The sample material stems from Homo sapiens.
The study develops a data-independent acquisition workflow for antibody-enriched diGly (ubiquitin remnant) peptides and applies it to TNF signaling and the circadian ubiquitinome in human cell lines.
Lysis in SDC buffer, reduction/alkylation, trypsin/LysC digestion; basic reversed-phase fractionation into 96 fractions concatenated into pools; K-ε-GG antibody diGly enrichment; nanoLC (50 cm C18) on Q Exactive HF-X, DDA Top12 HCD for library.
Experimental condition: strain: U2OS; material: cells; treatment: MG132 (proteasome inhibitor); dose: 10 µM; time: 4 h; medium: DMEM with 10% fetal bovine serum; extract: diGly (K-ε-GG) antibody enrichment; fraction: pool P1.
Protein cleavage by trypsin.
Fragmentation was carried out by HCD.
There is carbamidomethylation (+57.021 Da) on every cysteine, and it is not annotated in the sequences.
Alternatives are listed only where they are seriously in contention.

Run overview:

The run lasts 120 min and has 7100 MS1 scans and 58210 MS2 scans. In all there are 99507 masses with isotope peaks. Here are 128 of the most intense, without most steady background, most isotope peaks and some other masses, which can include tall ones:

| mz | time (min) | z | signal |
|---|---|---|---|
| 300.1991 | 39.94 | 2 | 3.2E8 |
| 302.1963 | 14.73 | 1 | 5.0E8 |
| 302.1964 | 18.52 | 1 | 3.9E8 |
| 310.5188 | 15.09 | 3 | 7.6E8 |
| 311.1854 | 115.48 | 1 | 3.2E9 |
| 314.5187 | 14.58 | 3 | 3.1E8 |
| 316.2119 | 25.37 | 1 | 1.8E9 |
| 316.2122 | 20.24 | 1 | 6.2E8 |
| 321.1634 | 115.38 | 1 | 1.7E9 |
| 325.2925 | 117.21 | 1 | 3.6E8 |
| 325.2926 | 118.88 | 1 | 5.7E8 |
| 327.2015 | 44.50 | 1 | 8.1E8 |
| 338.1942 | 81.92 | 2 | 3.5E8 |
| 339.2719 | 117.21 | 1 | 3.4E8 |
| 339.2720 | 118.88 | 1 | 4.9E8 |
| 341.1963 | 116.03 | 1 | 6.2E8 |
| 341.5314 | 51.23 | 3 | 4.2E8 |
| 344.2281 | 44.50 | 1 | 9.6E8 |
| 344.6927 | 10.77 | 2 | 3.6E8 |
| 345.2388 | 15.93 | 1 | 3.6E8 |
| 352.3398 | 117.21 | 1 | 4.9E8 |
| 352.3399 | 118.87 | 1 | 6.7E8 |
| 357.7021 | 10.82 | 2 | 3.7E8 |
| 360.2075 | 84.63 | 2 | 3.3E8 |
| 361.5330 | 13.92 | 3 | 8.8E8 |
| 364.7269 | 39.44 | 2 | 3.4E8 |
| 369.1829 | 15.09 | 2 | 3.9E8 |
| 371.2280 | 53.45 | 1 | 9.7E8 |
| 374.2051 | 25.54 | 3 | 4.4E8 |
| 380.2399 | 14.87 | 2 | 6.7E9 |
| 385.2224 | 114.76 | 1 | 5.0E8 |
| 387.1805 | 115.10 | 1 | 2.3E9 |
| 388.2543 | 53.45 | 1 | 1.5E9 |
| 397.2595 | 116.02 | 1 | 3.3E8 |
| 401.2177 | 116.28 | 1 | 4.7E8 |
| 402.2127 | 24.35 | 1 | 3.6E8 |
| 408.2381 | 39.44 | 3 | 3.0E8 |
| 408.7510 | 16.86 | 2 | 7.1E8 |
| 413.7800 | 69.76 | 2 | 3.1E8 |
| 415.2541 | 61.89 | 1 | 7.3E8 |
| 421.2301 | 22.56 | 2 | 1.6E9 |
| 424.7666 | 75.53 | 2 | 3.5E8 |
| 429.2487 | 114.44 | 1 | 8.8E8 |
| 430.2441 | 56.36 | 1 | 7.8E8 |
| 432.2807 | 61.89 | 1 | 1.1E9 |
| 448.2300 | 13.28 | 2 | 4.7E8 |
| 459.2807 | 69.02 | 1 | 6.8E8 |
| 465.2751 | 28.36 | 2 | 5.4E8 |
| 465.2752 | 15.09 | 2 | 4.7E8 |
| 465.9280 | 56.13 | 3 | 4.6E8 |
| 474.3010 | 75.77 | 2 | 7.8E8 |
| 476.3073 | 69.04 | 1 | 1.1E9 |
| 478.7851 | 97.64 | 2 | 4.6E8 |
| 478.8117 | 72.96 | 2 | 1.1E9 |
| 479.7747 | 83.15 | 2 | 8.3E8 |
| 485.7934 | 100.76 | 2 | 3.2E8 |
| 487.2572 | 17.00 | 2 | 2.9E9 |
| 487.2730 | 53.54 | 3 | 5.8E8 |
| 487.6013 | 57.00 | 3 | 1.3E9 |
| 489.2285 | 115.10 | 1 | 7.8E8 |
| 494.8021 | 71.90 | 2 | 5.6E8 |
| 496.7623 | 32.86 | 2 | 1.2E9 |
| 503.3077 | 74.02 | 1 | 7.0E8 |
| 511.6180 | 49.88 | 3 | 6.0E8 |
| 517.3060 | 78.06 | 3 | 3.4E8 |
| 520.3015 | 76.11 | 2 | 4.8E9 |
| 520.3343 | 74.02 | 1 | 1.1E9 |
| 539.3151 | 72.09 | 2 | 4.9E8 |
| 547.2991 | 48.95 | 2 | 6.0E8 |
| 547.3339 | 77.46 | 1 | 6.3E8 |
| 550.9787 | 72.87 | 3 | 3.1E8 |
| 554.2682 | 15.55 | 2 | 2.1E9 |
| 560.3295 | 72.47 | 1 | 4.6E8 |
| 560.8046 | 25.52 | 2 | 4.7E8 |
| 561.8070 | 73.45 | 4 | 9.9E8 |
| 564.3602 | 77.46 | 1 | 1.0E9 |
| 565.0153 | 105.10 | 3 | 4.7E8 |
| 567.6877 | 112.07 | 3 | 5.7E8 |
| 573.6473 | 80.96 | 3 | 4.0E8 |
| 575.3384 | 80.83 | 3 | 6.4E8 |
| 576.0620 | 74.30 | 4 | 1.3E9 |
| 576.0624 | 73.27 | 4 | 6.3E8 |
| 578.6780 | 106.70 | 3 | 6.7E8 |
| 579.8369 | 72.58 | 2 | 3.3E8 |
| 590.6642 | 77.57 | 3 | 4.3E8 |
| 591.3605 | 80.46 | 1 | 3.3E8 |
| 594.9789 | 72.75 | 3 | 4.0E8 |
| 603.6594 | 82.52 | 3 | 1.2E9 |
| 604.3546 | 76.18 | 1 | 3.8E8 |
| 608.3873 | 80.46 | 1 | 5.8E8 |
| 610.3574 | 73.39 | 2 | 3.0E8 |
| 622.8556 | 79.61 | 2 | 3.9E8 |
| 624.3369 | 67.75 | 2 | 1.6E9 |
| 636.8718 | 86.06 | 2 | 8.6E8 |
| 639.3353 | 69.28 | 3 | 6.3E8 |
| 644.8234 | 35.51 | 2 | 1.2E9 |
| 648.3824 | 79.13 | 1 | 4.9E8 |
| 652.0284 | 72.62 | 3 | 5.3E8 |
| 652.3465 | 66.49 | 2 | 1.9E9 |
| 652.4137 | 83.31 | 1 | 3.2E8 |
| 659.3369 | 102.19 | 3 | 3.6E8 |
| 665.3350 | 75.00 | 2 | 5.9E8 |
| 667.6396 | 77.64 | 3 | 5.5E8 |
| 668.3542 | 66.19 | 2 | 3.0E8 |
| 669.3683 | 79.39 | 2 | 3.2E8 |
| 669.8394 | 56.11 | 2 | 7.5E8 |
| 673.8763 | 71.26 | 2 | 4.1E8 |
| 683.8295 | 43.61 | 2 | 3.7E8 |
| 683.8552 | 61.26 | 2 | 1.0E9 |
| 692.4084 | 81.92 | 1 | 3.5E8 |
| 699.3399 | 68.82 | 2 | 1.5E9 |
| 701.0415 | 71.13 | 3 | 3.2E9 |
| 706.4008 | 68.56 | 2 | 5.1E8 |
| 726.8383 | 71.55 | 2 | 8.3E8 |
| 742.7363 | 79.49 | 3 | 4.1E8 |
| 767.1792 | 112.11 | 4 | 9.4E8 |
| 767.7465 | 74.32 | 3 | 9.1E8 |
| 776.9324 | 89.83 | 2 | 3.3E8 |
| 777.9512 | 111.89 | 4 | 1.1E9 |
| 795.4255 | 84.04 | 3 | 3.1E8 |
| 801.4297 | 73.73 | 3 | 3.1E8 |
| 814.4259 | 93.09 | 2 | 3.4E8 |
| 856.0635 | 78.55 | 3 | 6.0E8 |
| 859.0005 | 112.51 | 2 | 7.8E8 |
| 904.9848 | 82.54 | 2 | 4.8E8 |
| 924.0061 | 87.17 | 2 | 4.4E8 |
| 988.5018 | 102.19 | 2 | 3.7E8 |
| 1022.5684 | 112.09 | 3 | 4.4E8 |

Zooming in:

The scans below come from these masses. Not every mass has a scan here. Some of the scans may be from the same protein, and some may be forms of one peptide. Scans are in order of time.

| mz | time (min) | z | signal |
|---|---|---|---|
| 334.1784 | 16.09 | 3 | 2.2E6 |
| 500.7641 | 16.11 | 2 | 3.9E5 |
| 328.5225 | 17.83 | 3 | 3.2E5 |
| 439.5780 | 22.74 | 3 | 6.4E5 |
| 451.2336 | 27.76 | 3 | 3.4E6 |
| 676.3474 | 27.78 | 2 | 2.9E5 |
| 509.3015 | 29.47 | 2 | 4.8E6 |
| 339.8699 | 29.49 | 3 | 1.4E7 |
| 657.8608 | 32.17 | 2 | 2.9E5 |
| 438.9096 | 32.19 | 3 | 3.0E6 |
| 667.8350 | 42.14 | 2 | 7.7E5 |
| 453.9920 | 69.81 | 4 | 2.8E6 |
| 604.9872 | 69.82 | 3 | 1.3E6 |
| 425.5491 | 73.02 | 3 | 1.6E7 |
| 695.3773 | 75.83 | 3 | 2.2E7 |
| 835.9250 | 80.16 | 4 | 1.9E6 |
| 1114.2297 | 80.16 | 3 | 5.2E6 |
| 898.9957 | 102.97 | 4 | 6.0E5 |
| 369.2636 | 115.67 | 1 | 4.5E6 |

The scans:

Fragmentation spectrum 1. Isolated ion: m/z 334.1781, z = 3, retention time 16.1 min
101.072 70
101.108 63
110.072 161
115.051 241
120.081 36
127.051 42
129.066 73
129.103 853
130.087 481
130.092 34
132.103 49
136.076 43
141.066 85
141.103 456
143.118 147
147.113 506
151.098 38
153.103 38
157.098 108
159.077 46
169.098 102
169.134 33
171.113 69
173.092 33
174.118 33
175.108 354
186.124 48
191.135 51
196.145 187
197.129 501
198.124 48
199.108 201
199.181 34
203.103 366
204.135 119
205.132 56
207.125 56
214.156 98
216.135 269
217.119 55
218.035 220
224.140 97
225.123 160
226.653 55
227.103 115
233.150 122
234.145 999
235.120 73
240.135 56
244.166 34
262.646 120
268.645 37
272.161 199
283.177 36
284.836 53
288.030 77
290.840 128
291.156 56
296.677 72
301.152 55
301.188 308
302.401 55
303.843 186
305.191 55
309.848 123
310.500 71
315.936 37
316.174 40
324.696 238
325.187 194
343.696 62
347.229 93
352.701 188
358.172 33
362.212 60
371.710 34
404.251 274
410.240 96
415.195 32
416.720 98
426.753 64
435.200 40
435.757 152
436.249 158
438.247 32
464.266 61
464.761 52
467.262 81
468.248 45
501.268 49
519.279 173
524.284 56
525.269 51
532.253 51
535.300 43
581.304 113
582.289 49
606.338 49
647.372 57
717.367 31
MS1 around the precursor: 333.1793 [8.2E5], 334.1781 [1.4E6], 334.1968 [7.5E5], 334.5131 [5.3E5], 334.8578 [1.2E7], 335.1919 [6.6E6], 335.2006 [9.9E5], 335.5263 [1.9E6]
Fragment ions: imm(K) (101.108), imm(H) (110.072), y1-H2O (129.103), y1-NH3 (130.087), a2 (141.103), y1 (147.113), y3++ (151.098), b2 (169.098), y2-H2O (186.124), y2 (204.135), y3-H2O (283.177), y3 (301.188), y9+++ (310.500), y8++ (416.720), y4 (438.247), y5 (535.300), y6 (606.338), y7-H2O (717.367)
Interpretation: APPEAPHPGK
P(correct): 99%
Source protein: AF4/FMR2 family member 1 (AFF1, P51825)

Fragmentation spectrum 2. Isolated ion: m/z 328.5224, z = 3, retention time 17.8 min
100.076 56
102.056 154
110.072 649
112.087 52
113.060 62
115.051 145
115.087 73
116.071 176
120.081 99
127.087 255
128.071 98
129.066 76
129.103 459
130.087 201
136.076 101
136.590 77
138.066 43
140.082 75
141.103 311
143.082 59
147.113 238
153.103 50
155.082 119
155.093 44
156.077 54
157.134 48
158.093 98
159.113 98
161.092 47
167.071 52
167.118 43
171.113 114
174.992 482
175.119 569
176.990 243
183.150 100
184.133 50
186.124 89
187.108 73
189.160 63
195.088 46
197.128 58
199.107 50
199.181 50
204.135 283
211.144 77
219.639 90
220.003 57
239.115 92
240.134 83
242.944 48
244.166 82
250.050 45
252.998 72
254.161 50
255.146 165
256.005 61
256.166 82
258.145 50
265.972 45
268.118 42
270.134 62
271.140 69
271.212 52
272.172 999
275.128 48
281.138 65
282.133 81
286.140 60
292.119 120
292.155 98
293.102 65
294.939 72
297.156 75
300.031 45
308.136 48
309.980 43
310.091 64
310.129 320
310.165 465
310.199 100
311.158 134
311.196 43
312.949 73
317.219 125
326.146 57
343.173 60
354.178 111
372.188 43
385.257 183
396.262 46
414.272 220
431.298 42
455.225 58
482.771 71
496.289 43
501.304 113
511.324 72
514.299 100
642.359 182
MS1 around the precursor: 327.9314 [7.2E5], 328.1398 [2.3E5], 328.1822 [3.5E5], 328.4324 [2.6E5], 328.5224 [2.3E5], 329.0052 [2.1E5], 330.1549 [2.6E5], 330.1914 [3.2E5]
Fragment ions: a1 (102.056), y1-H2O (129.103), y1-NH3 (130.087), y1 (147.113), y3++ (159.113), y5+++ (171.113), y2-H2O (186.124), y2-NH3 (187.108), y2 (204.135), y5++ (256.166), y3 (317.219), b2-H2O (354.178), b2 (372.188), y4-H2O (396.262), y4 (414.272), b3-H2O (455.225), y5 (511.324)
Interpretation: EK(gg)TPPLGK
P(correct): 90%
Source protein: Mitogen-activated protein kinase kinase kinase 14 (MAP3K14, Q99558)

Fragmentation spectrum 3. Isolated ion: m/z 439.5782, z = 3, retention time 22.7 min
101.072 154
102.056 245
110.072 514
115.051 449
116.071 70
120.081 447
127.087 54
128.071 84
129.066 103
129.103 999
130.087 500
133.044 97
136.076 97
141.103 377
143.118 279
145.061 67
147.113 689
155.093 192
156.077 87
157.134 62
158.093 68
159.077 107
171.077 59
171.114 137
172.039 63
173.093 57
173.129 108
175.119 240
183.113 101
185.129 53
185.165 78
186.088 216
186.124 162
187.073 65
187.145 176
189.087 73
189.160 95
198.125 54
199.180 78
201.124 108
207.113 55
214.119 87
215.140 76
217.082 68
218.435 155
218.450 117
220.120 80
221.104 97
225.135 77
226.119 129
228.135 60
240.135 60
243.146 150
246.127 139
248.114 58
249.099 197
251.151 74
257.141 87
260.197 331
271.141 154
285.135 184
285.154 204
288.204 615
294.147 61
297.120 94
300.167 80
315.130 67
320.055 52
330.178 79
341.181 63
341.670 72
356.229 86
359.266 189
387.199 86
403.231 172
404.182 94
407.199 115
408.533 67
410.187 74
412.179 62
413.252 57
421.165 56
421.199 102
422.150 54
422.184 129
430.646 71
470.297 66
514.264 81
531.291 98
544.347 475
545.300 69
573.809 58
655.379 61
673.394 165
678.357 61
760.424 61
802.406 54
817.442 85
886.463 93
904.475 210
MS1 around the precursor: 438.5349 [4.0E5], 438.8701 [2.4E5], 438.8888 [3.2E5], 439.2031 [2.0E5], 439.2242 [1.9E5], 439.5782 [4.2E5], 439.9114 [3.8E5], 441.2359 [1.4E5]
Fragment ions: imm(Q) (101.072), imm(E) (102.056), y1-H2O (129.103), y1-NH3 (130.087), a2 (143.118), y1 (147.113), b2 (171.114), b3-H2O++ (198.125), y2 (260.197), int GQV (285.154), int EGQ-H2O (297.120), int EGQ (315.130), y3 (359.266), int GK(gg)S (387.199), b3 (413.252), y4-NH3 (470.297), y5 (544.347), y10++ (573.809), y6-H2O (655.379), y6 (673.394), y7 (760.424), y8 (817.442), y9-H2O (886.463), y9 (904.475)
Interpretation: LGK(gg)SGSEGQVLK
P(correct): 99%
Source protein: Kinesin-like protein KIF9 (KIF9, Q9HAQ2)

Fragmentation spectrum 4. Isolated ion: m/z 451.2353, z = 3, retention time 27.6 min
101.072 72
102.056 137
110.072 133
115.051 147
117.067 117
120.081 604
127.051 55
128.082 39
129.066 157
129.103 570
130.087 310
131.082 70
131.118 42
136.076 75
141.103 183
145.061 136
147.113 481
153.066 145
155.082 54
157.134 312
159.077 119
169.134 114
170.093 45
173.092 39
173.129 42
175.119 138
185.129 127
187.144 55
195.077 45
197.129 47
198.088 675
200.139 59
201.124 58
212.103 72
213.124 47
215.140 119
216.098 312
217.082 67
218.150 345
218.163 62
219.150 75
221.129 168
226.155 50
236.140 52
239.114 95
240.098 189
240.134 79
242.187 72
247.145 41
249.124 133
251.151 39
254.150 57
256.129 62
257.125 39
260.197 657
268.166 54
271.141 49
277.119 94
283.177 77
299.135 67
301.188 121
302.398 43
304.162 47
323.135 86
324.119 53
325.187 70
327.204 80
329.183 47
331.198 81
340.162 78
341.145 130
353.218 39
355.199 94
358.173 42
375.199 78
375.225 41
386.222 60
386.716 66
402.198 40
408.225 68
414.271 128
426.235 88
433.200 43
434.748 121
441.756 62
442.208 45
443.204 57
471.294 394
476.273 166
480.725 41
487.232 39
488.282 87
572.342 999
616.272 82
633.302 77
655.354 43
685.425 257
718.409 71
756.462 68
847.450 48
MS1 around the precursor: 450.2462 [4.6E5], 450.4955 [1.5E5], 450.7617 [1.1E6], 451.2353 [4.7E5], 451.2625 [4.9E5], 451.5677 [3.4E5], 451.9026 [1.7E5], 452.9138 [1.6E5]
Fragment ions: a1 (101.072), imm(E) (102.056), imm(F) (120.081), y1-H2O (129.103), y1-NH3 (130.087), y1 (147.113), b2-H2O (239.114), b2-NH3 (240.098), y2-H2O (242.187), b2 (257.125), y2 (260.197), b3-H2O (340.162), b3-NH3 (341.145), b3 (358.173), y3 (375.225), y4 (476.273), b7-NH3++ (480.725), b4-H2O (487.232), b5-H2O (616.272), y5 (718.409), y6 (847.450)
Interpretation: QQTFEK(gg)TDLK
P(correct): 99%
Source protein: AF4/FMR2 family member 1 (AFF1, P51825)
Likely also present: GSAITGPVAK (2+), giving b2 (145.061), b3 (216.098), y2 (218.150), b4 (329.183), y4 (414.271), y5 (471.294), y6 (572.342), y7 (685.425), y8 (756.462)

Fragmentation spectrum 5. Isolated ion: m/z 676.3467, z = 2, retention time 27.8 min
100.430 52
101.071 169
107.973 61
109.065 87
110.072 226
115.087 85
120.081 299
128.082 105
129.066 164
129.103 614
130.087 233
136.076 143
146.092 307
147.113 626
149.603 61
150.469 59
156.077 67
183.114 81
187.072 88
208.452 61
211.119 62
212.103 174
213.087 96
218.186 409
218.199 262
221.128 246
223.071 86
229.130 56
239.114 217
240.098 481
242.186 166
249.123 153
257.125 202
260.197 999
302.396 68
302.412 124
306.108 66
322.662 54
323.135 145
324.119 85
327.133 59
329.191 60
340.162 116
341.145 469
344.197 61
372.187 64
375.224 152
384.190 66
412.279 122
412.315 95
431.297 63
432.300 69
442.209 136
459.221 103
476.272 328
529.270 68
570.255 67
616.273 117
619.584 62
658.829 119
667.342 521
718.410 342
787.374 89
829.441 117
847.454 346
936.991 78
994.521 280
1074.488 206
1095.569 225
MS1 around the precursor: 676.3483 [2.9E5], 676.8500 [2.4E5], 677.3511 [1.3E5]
Same neutral mass as scan 4, at another charge and at about the same time. Shared peaks include that scan's b2, y1, y2, y3, y4, y5 and y6.
Fragment ions: a1 (101.071), imm(F) (120.081), y1-H2O (129.103), y1-NH3 (130.087), y1 (147.113), int TF-CO (221.128), a2 (229.130), b2-H2O (239.114), b2-NH3 (240.098), y2-H2O (242.186), int TF (249.123), b2 (257.125), y2 (260.197), b3-H2O (340.162), b3-NH3 (341.145), int EK(gg) (372.187), y3 (375.224), int K(gg)TD (459.221), y4 (476.272), b5-H2O (616.273), parent-H2O++ (667.342), y5 (718.410), y6-H2O (829.441), y6 (847.454), y7 (994.521), b8-H2O (1074.488), y8 (1095.569)
Interpretation: QQTFEK(gg)TDLK
P(correct): 99%
Source protein: AF4/FMR2 family member 1 (AFF1, P51825)

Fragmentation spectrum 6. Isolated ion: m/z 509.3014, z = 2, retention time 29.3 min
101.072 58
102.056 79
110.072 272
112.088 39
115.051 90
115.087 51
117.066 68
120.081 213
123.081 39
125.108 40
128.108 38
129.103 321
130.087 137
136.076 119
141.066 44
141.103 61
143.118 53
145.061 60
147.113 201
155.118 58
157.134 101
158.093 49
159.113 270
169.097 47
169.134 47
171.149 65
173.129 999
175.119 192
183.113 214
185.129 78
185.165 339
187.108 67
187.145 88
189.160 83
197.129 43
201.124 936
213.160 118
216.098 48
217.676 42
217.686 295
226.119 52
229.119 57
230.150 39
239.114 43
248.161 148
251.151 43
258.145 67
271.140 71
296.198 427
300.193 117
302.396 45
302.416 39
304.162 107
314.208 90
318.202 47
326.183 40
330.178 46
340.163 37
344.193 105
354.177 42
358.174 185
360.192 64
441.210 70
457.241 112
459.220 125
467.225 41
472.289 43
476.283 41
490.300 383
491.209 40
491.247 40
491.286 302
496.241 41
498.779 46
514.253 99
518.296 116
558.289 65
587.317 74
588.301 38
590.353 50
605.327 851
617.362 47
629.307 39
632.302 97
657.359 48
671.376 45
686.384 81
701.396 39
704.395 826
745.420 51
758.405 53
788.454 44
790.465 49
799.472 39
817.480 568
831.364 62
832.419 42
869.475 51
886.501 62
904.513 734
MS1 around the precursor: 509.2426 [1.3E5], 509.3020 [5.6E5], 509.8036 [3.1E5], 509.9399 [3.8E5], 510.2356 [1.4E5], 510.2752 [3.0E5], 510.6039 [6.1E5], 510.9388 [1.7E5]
Fragment ions: y1-H2O (129.103), y1-NH3 (130.087), y1 (147.113), a2 (173.129), b2-H2O (183.113), int LV-CO (185.165), b2 (201.124), int LV (213.160), y2-H2O (230.150), y2 (248.161), b3-H2O (296.198), int SLV (300.193), b3 (314.208), int K(gg)T-H2O (326.183), int DK(gg)-CO (330.178), int K(gg)T (344.193), int DK(gg) (358.174), int DK(gg)T-H2O (441.210), int VDK(gg) (457.241), int DK(gg)T (459.220), y3-H2O (472.289), y3 (490.300), int VDK(gg)T (558.289), y4-H2O (587.317), y4-NH3 (588.301), y4 (605.327), y5-H2O (686.384), y5 (704.395), y6-H2O (799.472), y6 (817.480), y7-H2O (886.501), y7 (904.513)
Interpretation: ISLVDK(gg)TK
P(correct): 99%
Source protein: Epsilon-sarcoglycan (SGCE, O43556)

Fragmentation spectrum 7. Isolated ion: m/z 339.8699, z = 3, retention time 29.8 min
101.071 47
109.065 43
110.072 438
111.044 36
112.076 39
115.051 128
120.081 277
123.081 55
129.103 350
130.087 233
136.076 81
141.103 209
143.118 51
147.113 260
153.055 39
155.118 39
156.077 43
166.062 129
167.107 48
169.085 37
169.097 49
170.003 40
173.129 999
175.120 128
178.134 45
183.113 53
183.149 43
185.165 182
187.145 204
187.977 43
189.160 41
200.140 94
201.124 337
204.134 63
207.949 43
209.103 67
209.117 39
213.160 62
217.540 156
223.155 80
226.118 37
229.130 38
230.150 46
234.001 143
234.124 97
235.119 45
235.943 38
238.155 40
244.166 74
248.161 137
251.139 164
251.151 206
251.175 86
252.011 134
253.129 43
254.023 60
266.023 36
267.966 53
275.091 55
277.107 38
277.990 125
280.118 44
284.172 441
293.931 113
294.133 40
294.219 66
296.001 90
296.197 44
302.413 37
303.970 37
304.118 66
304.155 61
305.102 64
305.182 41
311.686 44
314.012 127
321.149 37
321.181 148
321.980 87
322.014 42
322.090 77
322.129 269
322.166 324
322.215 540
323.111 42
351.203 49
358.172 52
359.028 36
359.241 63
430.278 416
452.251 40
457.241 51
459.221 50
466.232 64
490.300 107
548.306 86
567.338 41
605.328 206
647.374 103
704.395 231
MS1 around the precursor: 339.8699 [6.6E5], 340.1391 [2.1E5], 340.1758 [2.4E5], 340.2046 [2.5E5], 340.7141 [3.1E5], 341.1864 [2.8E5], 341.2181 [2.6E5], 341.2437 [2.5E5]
The same neutral mass as scan 6, at another charge and at about the same time. Recurring here: that scan's b2, y1, y2, y3, y4 and y5.
Fragment ions: y1-H2O (129.103), y1-NH3 (130.087), y1 (147.113), a2 (173.129), b2-H2O (183.113), b2 (201.124), y2-H2O (230.150), y2 (248.161), b3-H2O (296.197), int VDK(gg) (457.241), int DK(gg)T (459.221), y3 (490.300), y4 (605.328), y5 (704.395)
Interpretation: ISLVDK(gg)TK
P(correct): 99%
Source protein: Epsilon-sarcoglycan (SGCE, O43556)

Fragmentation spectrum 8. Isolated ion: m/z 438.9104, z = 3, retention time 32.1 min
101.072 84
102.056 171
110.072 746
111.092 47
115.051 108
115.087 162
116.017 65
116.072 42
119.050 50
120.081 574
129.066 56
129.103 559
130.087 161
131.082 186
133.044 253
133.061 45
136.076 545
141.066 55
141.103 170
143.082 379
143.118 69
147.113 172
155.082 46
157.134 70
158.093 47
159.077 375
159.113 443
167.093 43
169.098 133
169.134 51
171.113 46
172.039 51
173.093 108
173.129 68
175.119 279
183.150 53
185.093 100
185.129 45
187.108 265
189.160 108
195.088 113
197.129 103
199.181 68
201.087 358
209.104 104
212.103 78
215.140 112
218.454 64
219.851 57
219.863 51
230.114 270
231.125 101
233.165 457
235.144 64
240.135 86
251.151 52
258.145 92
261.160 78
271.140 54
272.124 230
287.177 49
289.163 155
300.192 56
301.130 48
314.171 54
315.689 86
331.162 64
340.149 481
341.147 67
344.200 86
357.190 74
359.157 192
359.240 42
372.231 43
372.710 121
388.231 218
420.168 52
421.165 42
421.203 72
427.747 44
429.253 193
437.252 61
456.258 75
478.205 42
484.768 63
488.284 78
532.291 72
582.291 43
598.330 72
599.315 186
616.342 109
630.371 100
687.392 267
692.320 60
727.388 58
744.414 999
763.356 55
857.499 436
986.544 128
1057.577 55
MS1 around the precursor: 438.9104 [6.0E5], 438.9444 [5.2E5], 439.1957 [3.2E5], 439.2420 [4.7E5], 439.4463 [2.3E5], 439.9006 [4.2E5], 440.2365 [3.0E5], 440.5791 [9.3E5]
Fragment ions: imm(E) (102.056), y1-NH3 (158.093), a2 (159.113), b2-H2O (169.098), y1 (175.119), b2 (187.108), int SAA-H2O (212.103), int SAA (230.114), b3-H2O (240.135), b3 (258.145), int AAE (272.124), y2 (289.163), int AEL (314.171), y4++ (315.689), y5++ (344.200), int GGK(gg) (357.190), int SAAE (359.157), y6++ (372.710), y3 (388.231), y7++ (429.253), int K(gg)VN (456.258), y8-H2O++ (484.768), y4 (630.371), y5 (687.392), y6-NH3 (727.388), y6 (744.414), y7 (857.499), y8 (986.544), y9 (1057.577)
Interpretation: VSAAELGGK(gg)VNR
P(correct): 99%
Source protein: Mitogen-activated protein kinase kinase kinase 14 (MAP3K14, Q99558)

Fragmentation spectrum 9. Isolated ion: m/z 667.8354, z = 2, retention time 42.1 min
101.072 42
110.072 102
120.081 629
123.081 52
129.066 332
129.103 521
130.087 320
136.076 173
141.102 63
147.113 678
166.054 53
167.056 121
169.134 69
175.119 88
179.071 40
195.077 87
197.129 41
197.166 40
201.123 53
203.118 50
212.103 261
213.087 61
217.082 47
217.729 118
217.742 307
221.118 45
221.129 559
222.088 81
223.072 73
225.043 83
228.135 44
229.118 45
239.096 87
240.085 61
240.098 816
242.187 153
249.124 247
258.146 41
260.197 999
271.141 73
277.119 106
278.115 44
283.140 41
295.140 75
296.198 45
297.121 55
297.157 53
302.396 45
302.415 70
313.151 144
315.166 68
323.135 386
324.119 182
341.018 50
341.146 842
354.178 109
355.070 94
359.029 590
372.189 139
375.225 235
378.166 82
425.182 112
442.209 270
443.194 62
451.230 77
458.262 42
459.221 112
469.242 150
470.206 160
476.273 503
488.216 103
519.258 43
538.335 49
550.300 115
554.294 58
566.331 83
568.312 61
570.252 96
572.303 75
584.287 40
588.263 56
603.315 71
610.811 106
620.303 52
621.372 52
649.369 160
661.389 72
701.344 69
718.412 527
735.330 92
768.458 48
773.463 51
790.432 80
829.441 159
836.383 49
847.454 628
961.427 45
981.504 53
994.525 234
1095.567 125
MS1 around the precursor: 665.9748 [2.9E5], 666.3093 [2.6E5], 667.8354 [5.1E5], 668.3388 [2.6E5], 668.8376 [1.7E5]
Compared with scan 5, this peptide measures about 17.02 Da lighter. Recurring here: that scan's y1, y2, y3, y4, y5, y6, y7 and y8. Shifted by that mass: that scan's b2 to 240.098.
Fragment ions: imm(Q) (101.072), imm(F) (120.081), y1-H2O (129.103), y1-NH3 (130.087), y1 (147.113), int DL-CO (201.123), a2 (212.103), int TD (217.082), int TF-CO (221.129), b2-H2O (222.088), b2-NH3 (223.072), int DL (229.118), b2 (240.098), y2-H2O (242.187), int TF (249.124), y2 (260.197), int FE (277.119), a3 (313.151), b3-H2O (323.135), b3-NH3 (324.119), b3 (341.146), int EK(gg)-H2O (354.178), int EK(gg) (372.189), y3 (375.225), int TFE (378.166), y4-H2O (458.262), int K(gg)TD (459.221), b4-H2O (470.206), y4 (476.273), b4 (488.216), int FEK(gg) (519.258), int K(gg)TDL (572.303), int EK(gg)TD (588.263), y9-H2O++ (603.315), int TFEK(gg) (620.303), y5 (718.412), y6-H2O (829.441), y6 (847.454), y7 (994.525), y8 (1095.567)
Interpretation: (pyro)-QQTFEK(gg)TDLK
P(correct): 99%
Source protein: AF4/FMR2 family member 1 (AFF1, P51825)

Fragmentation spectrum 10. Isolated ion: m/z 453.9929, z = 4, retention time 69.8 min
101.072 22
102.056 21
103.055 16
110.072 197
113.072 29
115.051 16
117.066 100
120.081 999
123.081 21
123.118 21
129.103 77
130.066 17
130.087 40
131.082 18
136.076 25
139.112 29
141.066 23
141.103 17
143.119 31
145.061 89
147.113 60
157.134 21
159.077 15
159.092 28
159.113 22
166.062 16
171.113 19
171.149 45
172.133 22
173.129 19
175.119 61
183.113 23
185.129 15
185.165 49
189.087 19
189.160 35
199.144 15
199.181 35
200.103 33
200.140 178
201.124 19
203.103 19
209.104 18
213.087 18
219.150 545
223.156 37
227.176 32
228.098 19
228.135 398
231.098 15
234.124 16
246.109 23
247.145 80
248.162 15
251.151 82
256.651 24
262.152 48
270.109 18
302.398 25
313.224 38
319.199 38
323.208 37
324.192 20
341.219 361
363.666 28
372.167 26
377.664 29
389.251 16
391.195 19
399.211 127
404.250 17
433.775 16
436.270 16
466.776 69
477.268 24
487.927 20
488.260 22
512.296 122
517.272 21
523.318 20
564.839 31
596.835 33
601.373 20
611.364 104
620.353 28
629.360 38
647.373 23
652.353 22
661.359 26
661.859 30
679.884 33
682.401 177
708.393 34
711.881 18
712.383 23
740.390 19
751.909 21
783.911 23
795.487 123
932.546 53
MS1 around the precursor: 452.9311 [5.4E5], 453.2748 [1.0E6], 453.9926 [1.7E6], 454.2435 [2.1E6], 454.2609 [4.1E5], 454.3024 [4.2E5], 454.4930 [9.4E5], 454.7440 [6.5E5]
Fragment ions: imm(E) (102.056), imm(H) (110.072), int SG-CO (117.066), imm(F) (120.081), int GT-CO (131.082), int GT-H2O (141.066), int AV-CO (143.119), int SG (145.061), int LA-CO (157.134), int GT (159.077), int AV (171.113), y1 (175.119), int LA (185.129), int TE-CO (203.103), int TE-H2O (213.087), a2 (219.150), int LH-CO (223.156), int SGT-H2O (228.098), int TE (231.098), int SGT (246.109), b2 (247.145), int LH (251.151), y4++ (256.651), y2 (262.152), b4 (391.195), y3 (399.211), y8++ (466.776), y4 (512.296), y9++ (523.318), y10-CH4SO++ (564.839), y10++ (596.835), y5 (611.364), y11-CH4SO++ (629.360), y11-H2O++ (652.353), y11++ (661.359), y11++ M+1 (661.859), y12-CH4SO++ (679.884), y6 (682.401), y13-CH4SO++ (708.393), y12++ (711.881), y12++ M+1 (712.383), y13++ (740.390), y14-CH4SO++ (751.909), y14++ (783.911), y7 (795.487), y8 (932.546)
Interpretation: FVSGTEM(ox)LHLAVLHSR
P(correct): 99%
Source protein: Protein PTHB1 (BBS9, Q3SYG4)

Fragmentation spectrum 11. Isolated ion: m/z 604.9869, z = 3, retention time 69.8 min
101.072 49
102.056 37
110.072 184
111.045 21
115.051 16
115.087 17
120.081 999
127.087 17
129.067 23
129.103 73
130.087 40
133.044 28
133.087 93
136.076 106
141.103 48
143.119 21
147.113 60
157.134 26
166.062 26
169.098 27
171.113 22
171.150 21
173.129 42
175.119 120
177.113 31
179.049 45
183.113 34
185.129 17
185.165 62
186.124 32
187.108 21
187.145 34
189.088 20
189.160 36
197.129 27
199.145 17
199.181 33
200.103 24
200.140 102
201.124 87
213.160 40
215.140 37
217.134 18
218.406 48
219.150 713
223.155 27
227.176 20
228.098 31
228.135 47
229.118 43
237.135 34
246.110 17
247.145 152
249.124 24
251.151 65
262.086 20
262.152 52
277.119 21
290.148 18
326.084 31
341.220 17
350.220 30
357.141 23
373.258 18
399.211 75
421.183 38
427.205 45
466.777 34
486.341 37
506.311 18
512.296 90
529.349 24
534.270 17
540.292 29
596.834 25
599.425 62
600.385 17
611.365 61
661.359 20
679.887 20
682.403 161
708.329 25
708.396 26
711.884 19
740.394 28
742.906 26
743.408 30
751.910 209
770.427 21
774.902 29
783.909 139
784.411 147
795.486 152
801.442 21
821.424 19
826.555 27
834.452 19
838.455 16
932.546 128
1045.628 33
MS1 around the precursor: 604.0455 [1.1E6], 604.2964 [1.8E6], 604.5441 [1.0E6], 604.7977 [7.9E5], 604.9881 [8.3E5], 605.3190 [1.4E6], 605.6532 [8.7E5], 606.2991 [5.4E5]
Same neutral mass as scan 10, in a different charge state and at about the same time. The peaks in common include that scan's y7, y8, y8++, y10++, y11++, y12++, y13++ and y14++.
Fragment ions: imm(E) (102.056), imm(H) (110.072), imm(F) (120.081), int AV-CO (143.119), int LA-CO (157.134), int VS-H2O (169.098), int AV (171.113), y1 (175.119), int LA (185.129), int VL-CO (185.165), int VS (187.108), int VL (213.160), a2 (219.150), int LH-CO (223.155), int SGT-H2O (228.098), int SGT (246.110), b2 (247.145), int LH (251.151), y2 (262.152), int VLH (350.220), y3 (399.211), y8++ (466.777), y4 (512.296), y10++ (596.834), y5 (611.365), y11++ (661.359), y12-CH4SO++ (679.887), y6 (682.403), y13-CH4SO++ (708.396), y12++ (711.884), y13++ (740.394), y14-CH4SO++ (751.910), y14-H2O++ (774.902), y14++ (783.909), y14++ M+1 (784.411), y7 (795.486), y8 (932.546), y9 (1045.628)
Interpretation: FVSGTEM(ox)LHLAVLHSR
P(correct): 99%
Source protein: Protein PTHB1 (BBS9, Q3SYG4)

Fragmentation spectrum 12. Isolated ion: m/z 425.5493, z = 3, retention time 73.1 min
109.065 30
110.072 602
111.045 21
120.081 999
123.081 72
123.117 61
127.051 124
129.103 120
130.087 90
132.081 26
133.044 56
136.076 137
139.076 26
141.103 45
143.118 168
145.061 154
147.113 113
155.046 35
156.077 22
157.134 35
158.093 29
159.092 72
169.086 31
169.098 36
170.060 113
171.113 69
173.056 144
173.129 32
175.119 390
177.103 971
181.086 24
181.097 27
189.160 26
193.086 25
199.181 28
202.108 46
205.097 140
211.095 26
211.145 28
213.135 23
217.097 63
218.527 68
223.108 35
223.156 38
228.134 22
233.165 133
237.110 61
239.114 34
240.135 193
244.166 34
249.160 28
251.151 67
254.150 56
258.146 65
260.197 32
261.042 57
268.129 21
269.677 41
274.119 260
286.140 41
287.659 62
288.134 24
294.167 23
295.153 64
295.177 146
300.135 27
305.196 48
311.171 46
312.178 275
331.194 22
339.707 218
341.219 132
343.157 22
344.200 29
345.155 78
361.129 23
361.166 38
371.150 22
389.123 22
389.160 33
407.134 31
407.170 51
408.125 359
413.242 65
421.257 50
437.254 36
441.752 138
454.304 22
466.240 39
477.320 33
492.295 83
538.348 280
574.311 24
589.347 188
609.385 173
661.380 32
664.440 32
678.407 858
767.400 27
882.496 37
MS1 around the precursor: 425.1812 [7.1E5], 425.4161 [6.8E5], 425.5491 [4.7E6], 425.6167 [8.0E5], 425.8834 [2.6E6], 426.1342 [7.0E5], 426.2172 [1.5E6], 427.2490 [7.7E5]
Fragment ions: nothing assigned
Interpretation: none found

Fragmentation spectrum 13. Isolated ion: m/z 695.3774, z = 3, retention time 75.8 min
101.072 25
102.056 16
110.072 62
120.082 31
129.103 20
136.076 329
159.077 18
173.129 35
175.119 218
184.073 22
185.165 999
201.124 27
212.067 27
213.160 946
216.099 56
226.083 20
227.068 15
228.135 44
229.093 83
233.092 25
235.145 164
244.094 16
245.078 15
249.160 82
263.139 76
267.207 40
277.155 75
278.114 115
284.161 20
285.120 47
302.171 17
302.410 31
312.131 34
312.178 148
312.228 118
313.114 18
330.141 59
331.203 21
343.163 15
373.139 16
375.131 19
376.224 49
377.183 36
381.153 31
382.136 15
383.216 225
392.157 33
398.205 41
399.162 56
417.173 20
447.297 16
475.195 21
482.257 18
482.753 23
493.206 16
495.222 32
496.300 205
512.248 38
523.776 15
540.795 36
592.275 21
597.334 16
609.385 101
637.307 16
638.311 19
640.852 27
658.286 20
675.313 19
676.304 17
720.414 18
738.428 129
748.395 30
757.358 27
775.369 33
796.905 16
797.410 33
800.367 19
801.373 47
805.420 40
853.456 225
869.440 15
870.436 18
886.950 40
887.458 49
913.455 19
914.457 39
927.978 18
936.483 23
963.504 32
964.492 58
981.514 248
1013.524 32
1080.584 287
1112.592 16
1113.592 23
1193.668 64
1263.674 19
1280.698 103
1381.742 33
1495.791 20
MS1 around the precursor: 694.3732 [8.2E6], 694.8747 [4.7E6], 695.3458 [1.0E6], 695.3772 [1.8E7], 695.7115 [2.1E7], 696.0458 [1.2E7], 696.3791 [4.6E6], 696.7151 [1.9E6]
Fragment ions: imm(Q) (101.072), imm(E) (102.056), imm(H) (110.072), imm(Y) (136.076), int SI-CO (173.129), y1 (175.119), a2 (185.165), int SI (201.124), b2 (213.160), int NT (216.099), int DE-H2O (227.068), int VQ (228.135), int NN (229.093), int VY-CO (235.145), int QD (244.094), int DE (245.078), int VY (263.139), int YN (278.114), int TSI-H2O (284.161), int TSI (302.171), int NNT-H2O (312.131), y2 (312.178), b3 (312.228), int NNT (330.141), int VQD (343.163), int QDE (373.139), int LVY (376.224), int VYN (377.183), y3 (383.216), int YNN (392.157), int NNTS (417.173), y8-H2O++ (482.257), int YNNT (493.206), y4 (496.300), y9++ (540.795), y10++ (597.334), y5 (609.385), y11++ (640.852), y6-H2O (720.414), y6 (738.428), y13++ (748.395), y14-NH3++ (796.905), y14++ (805.420), y7 (853.456), y15++ (886.950), y15++ M+1 (887.458), y16-NH3++ (927.978), y16++ (936.483), y8-H2O (963.504), y8-NH3 (964.492), y8 (981.514), y9 (1080.584), y10 (1193.668), y11-NH3 (1263.674), y11 (1280.698), y12 (1381.742), y13 (1495.791)
Interpretation: VLVYNNTSIVQDEILAHR
P(correct): 99%
Source protein: DNA-directed RNA polymerases I and III subunit RPAC1 (POLR1C, O15160)

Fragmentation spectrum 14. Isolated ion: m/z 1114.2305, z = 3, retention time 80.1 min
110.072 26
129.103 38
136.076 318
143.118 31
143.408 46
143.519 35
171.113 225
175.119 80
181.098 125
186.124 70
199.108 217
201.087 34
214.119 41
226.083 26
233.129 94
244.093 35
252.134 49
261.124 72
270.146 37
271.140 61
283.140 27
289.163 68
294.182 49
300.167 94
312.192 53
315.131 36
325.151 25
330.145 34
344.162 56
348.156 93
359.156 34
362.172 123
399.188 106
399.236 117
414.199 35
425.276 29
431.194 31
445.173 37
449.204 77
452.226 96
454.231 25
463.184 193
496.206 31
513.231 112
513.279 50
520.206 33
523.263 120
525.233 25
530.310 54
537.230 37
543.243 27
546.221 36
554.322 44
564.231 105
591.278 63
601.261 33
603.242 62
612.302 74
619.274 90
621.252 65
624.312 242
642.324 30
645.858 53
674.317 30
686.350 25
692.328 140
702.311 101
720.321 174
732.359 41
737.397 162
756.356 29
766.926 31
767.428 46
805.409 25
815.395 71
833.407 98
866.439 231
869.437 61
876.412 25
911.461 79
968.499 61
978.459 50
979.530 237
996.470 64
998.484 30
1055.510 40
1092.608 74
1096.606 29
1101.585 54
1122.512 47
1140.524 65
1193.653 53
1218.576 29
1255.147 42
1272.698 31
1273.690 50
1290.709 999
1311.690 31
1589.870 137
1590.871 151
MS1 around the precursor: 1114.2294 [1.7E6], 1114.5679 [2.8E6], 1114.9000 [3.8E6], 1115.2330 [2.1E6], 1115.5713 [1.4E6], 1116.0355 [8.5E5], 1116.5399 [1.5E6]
Fragment ions: imm(Y) (136.076), a2 (171.113), y1 (175.119), b2-H2O (181.098), int NV-CO (186.124), b2 (199.108), int AE (201.087), int NV (214.119), int EN-H2O (226.083), int PY-CO (233.129), int EN (244.093), int PTA-H2O (252.134), int PY (261.124), int PTA (270.146), int NVG (271.140), y2 (289.163), int PTI-H2O (294.182), int GK(gg) (300.167), int PTI (312.192), int AEN (315.131), int PYS-H2O (330.145), b3-H2O (344.162), int PYS (348.156), int SDGV (359.156), b3 (362.172), int PTAE (399.188), int VGK(gg) (399.236), int AENV (414.199), int PTII (425.276), b4-H2O (431.194), b4 (449.204), y3 (452.226), int PYSD (463.184), int PTAEN (513.231), int NVGK(gg) (513.279), int PYSDG (520.206), y4 (523.263), b5-H2O (546.221), int PTIIE (554.322), b5 (564.231), b6-H2O (603.242), int PTAENV (612.302), int PYSDGV (619.274), b6 (621.252), y5 (624.312), y11++ (645.858), a7 (692.328), b7-H2O (702.311), b7 (720.321), y6 (737.397), y12++ (766.926), y12++ M+1 (767.428), a8 (805.409), b8-H2O (815.395), b8 (833.407), y7 (866.439), b9-H2O (978.459), y8 (979.530), b9 (996.470), y9 (1092.608), b11-H2O (1122.512), b11 (1140.524), y10 (1193.653), y11-H2O (1272.698), y11-NH3 (1273.690), y11 (1290.709), y13 (1589.870), y13 M+1 (1590.871)
Interpretation: TPYSDGVLYGSPTAENVGK(gg)PTIIEITAYNR
P(correct): 99%
Source protein: Epsilon-sarcoglycan (SGCE, O43556)

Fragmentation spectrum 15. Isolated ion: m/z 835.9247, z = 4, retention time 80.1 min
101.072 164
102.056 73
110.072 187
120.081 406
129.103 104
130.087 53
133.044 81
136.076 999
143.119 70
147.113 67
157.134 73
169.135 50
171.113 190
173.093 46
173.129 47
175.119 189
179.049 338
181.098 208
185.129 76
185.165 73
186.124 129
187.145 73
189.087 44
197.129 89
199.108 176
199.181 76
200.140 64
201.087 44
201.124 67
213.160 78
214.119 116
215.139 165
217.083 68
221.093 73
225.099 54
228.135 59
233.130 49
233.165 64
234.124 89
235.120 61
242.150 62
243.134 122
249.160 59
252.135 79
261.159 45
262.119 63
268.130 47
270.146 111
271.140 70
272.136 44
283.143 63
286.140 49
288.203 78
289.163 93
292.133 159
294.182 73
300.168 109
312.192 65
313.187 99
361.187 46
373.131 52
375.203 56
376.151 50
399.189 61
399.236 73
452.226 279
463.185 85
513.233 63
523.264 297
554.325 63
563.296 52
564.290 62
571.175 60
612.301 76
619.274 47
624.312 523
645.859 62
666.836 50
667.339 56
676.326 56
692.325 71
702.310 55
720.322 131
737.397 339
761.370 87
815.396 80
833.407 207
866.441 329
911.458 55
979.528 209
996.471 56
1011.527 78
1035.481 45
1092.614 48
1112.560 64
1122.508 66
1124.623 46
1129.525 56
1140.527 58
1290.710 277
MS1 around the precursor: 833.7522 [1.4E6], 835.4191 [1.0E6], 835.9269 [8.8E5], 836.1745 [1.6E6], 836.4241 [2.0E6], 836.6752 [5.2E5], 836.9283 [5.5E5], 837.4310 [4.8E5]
Same neutral mass as scan 14, in a different charge state and at about the same time. The peaks in common include scan 14's y4, y5, y6, y7, y8, y9, y11 and y11++.
Fragment ions: imm(E) (102.056), imm(Y) (136.076), a2 (171.113), int TA (173.093), y1 (175.119), b2-H2O (181.098), int VL-CO (185.165), int NV-CO (186.124), int TI-CO (187.145), int TI-H2O (197.129), b2 (199.108), int AE (201.087), int VL (213.160), int NV (214.119), int TI (215.139), int YG (221.093), int IE (243.134), int PTA-H2O (252.135), int SPT-H2O (268.130), int PTA (270.146), int NVG (271.140), y2-NH3 (272.136), int SPT (286.140), y2 (289.163), int PTI-H2O (294.182), int GK(gg) (300.168), int PTI (312.192), int PTAE (399.189), int VGK(gg) (399.236), y3 (452.226), int PYSD (463.185), int PTAEN (513.233), y4 (523.264), int PTIIE (554.325), int PTAENV (612.301), int PYSDGV (619.274), y5 (624.312), y11++ (645.859), a7 (692.325), b7-H2O (702.310), b7 (720.322), y6 (737.397), b8-H2O (815.396), b8 (833.407), y7 (866.441), y8 (979.528), b9 (996.471), b10-H2O (1035.481), y9 (1092.614), b11-H2O (1122.508), b11 (1140.527), y11 (1290.710)
Interpretation: TPYSDGVLYGSPTAENVGK(gg)PTIIEITAYNR
P(correct): 99%
Source protein: Epsilon-sarcoglycan (SGCE, O43556)

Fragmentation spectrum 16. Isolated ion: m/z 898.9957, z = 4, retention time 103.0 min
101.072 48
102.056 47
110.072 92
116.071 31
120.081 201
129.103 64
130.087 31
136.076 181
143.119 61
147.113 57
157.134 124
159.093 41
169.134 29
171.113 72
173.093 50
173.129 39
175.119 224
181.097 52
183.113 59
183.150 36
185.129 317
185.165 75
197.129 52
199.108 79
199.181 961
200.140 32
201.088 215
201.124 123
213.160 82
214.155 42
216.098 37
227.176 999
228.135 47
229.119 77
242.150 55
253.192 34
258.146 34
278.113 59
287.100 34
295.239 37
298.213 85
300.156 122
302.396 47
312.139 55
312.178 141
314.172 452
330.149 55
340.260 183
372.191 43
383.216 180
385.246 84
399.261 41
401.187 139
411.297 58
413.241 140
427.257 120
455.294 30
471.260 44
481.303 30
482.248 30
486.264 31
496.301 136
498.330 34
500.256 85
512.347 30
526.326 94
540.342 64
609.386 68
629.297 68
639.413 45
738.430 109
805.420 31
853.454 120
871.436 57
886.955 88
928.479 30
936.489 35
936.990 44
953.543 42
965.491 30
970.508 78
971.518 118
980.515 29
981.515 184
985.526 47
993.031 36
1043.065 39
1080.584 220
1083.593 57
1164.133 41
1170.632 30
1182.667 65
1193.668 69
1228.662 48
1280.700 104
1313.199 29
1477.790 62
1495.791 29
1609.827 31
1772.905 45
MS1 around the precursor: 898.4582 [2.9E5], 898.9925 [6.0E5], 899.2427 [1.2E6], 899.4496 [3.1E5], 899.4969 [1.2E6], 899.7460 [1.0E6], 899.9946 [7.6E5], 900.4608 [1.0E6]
Relative to scan 13, the neutral mass is about 1508.84 Da heavier. Recurring here: that scan's y8, y9, y10, y11, y13, y14++, y15++ and y16++.
Fragment ions: imm(Q) (101.072), imm(E) (102.056), imm(H) (110.072), imm(Y) (136.076), int AV-CO (143.119), int LA-CO (157.134), int VP-CO (169.134), int AV (171.113), int AE-CO (173.093), int SI-CO (173.129), y1 (175.119), int PT-H2O (181.097), int SI-H2O (183.113), int LA (185.129), int VL-CO (185.165), int VP (197.129), int PT (199.108), a2 (199.181), int VQ-CO (200.140), int AE (201.088), int SI (201.124), int VL (213.160), int NT (216.098), b2 (227.176), int VQ (228.135), int EV (229.119), int YN (278.113), int LLA (298.213), int AEV (300.156), int PTM-H2O (312.139), y2 (312.178), int LAE (314.172), int PTM (330.149), b3 (340.260), int EK(gg) (372.191), y3 (383.216), int PTMA (401.187), b4 (411.297), int LAEV (413.241), int LLAE (427.257), int VEK(gg) (471.260), y4 (496.301), int PTMAV (500.256), a5 (512.347), b5 (540.342), y5 (609.386), int PTMAVE (629.297), b6 (639.413), y6 (738.430), y14++ (805.420), y7 (853.454), y15++ (886.955), y16++ (936.489), y16++ M+1 (936.990), y8 (981.515), y25+++ (985.526), y17++ (993.031), y9 (1080.584), y10 (1193.668), y11 (1280.700), y22++ (1313.199), y25++ (1477.790), y13 (1495.791), y14 (1609.827), y15 (1772.905)
Interpretation: ILLAEVPTMAVEK(gg)VLVYNNTSIVQDEILAHR
P(correct): 99%
Source protein: DNA-directed RNA polymerases I and III subunit RPAC1 (POLR1C, O15160)

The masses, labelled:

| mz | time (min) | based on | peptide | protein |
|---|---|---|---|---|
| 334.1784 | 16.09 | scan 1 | APPEAPHPGK | AFF1 |
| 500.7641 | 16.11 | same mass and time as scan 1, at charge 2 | APPEAPHPGK | AFF1 |
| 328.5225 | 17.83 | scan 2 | EK(gg)TPPLGK | MAP3K14 |
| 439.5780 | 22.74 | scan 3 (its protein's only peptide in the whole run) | LGK(gg)SGSEGQVLK | KIF9 (rests on one peptide) |
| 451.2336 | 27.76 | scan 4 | QQTFEK(gg)TDLK | AFF1 |
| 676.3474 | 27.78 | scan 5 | QQTFEK(gg)TDLK | AFF1 |
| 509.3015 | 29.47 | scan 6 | ISLVDK(gg)TK | SGCE |
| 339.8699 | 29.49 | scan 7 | ISLVDK(gg)TK | SGCE |
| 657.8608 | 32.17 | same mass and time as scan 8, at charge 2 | VSAAELGGK(gg)VNR | MAP3K14 |
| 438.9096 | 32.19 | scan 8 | VSAAELGGK(gg)VNR | MAP3K14 |
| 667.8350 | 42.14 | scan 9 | (pyro)-QQTFEK(gg)TDLK | AFF1 |
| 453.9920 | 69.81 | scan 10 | FVSGTEM(ox)LHLAVLHSR | BBS9 |
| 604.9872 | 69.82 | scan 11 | FVSGTEM(ox)LHLAVLHSR | BBS9 |
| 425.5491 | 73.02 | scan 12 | unknown | - |
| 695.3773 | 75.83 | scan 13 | VLVYNNTSIVQDEILAHR | POLR1C |
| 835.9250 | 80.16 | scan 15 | TPYSDGVLYGSPTAENVGK(gg)PTIIEITAYNR | SGCE |
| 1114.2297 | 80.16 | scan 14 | TPYSDGVLYGSPTAENVGK(gg)PTIIEITAYNR | SGCE |
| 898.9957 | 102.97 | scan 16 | ILLAEVPTMAVEK(gg)VLVYNNTSIVQDEILAHR | POLR1C |
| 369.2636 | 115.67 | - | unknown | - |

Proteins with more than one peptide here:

- Scans 1, 4, 5 and 9: 2 peptides of AF4/FMR2 family member 1 (AFF1, P51825). These scans cover residues 319-328 and 573-582 of its 1210 residues.
- Scans 2 and 8: 2 peptides of Mitogen-activated protein kinase kinase kinase 14 (MAP3K14, Q99558). These scans cover residues 27-34 and 642-653 of its 947 residues.
- Scans 6, 7, 14 and 15: 2 peptides of Epsilon-sarcoglycan (SGCE, O43556). These scans cover residues 107-136 and 273-280 of its 437 residues.
- Scans 13 and 16: 2 peptides of DNA-directed RNA polymerases I and III subunit RPAC1 (POLR1C, O15160). These scans cover residues 79-109 of its 346 residues.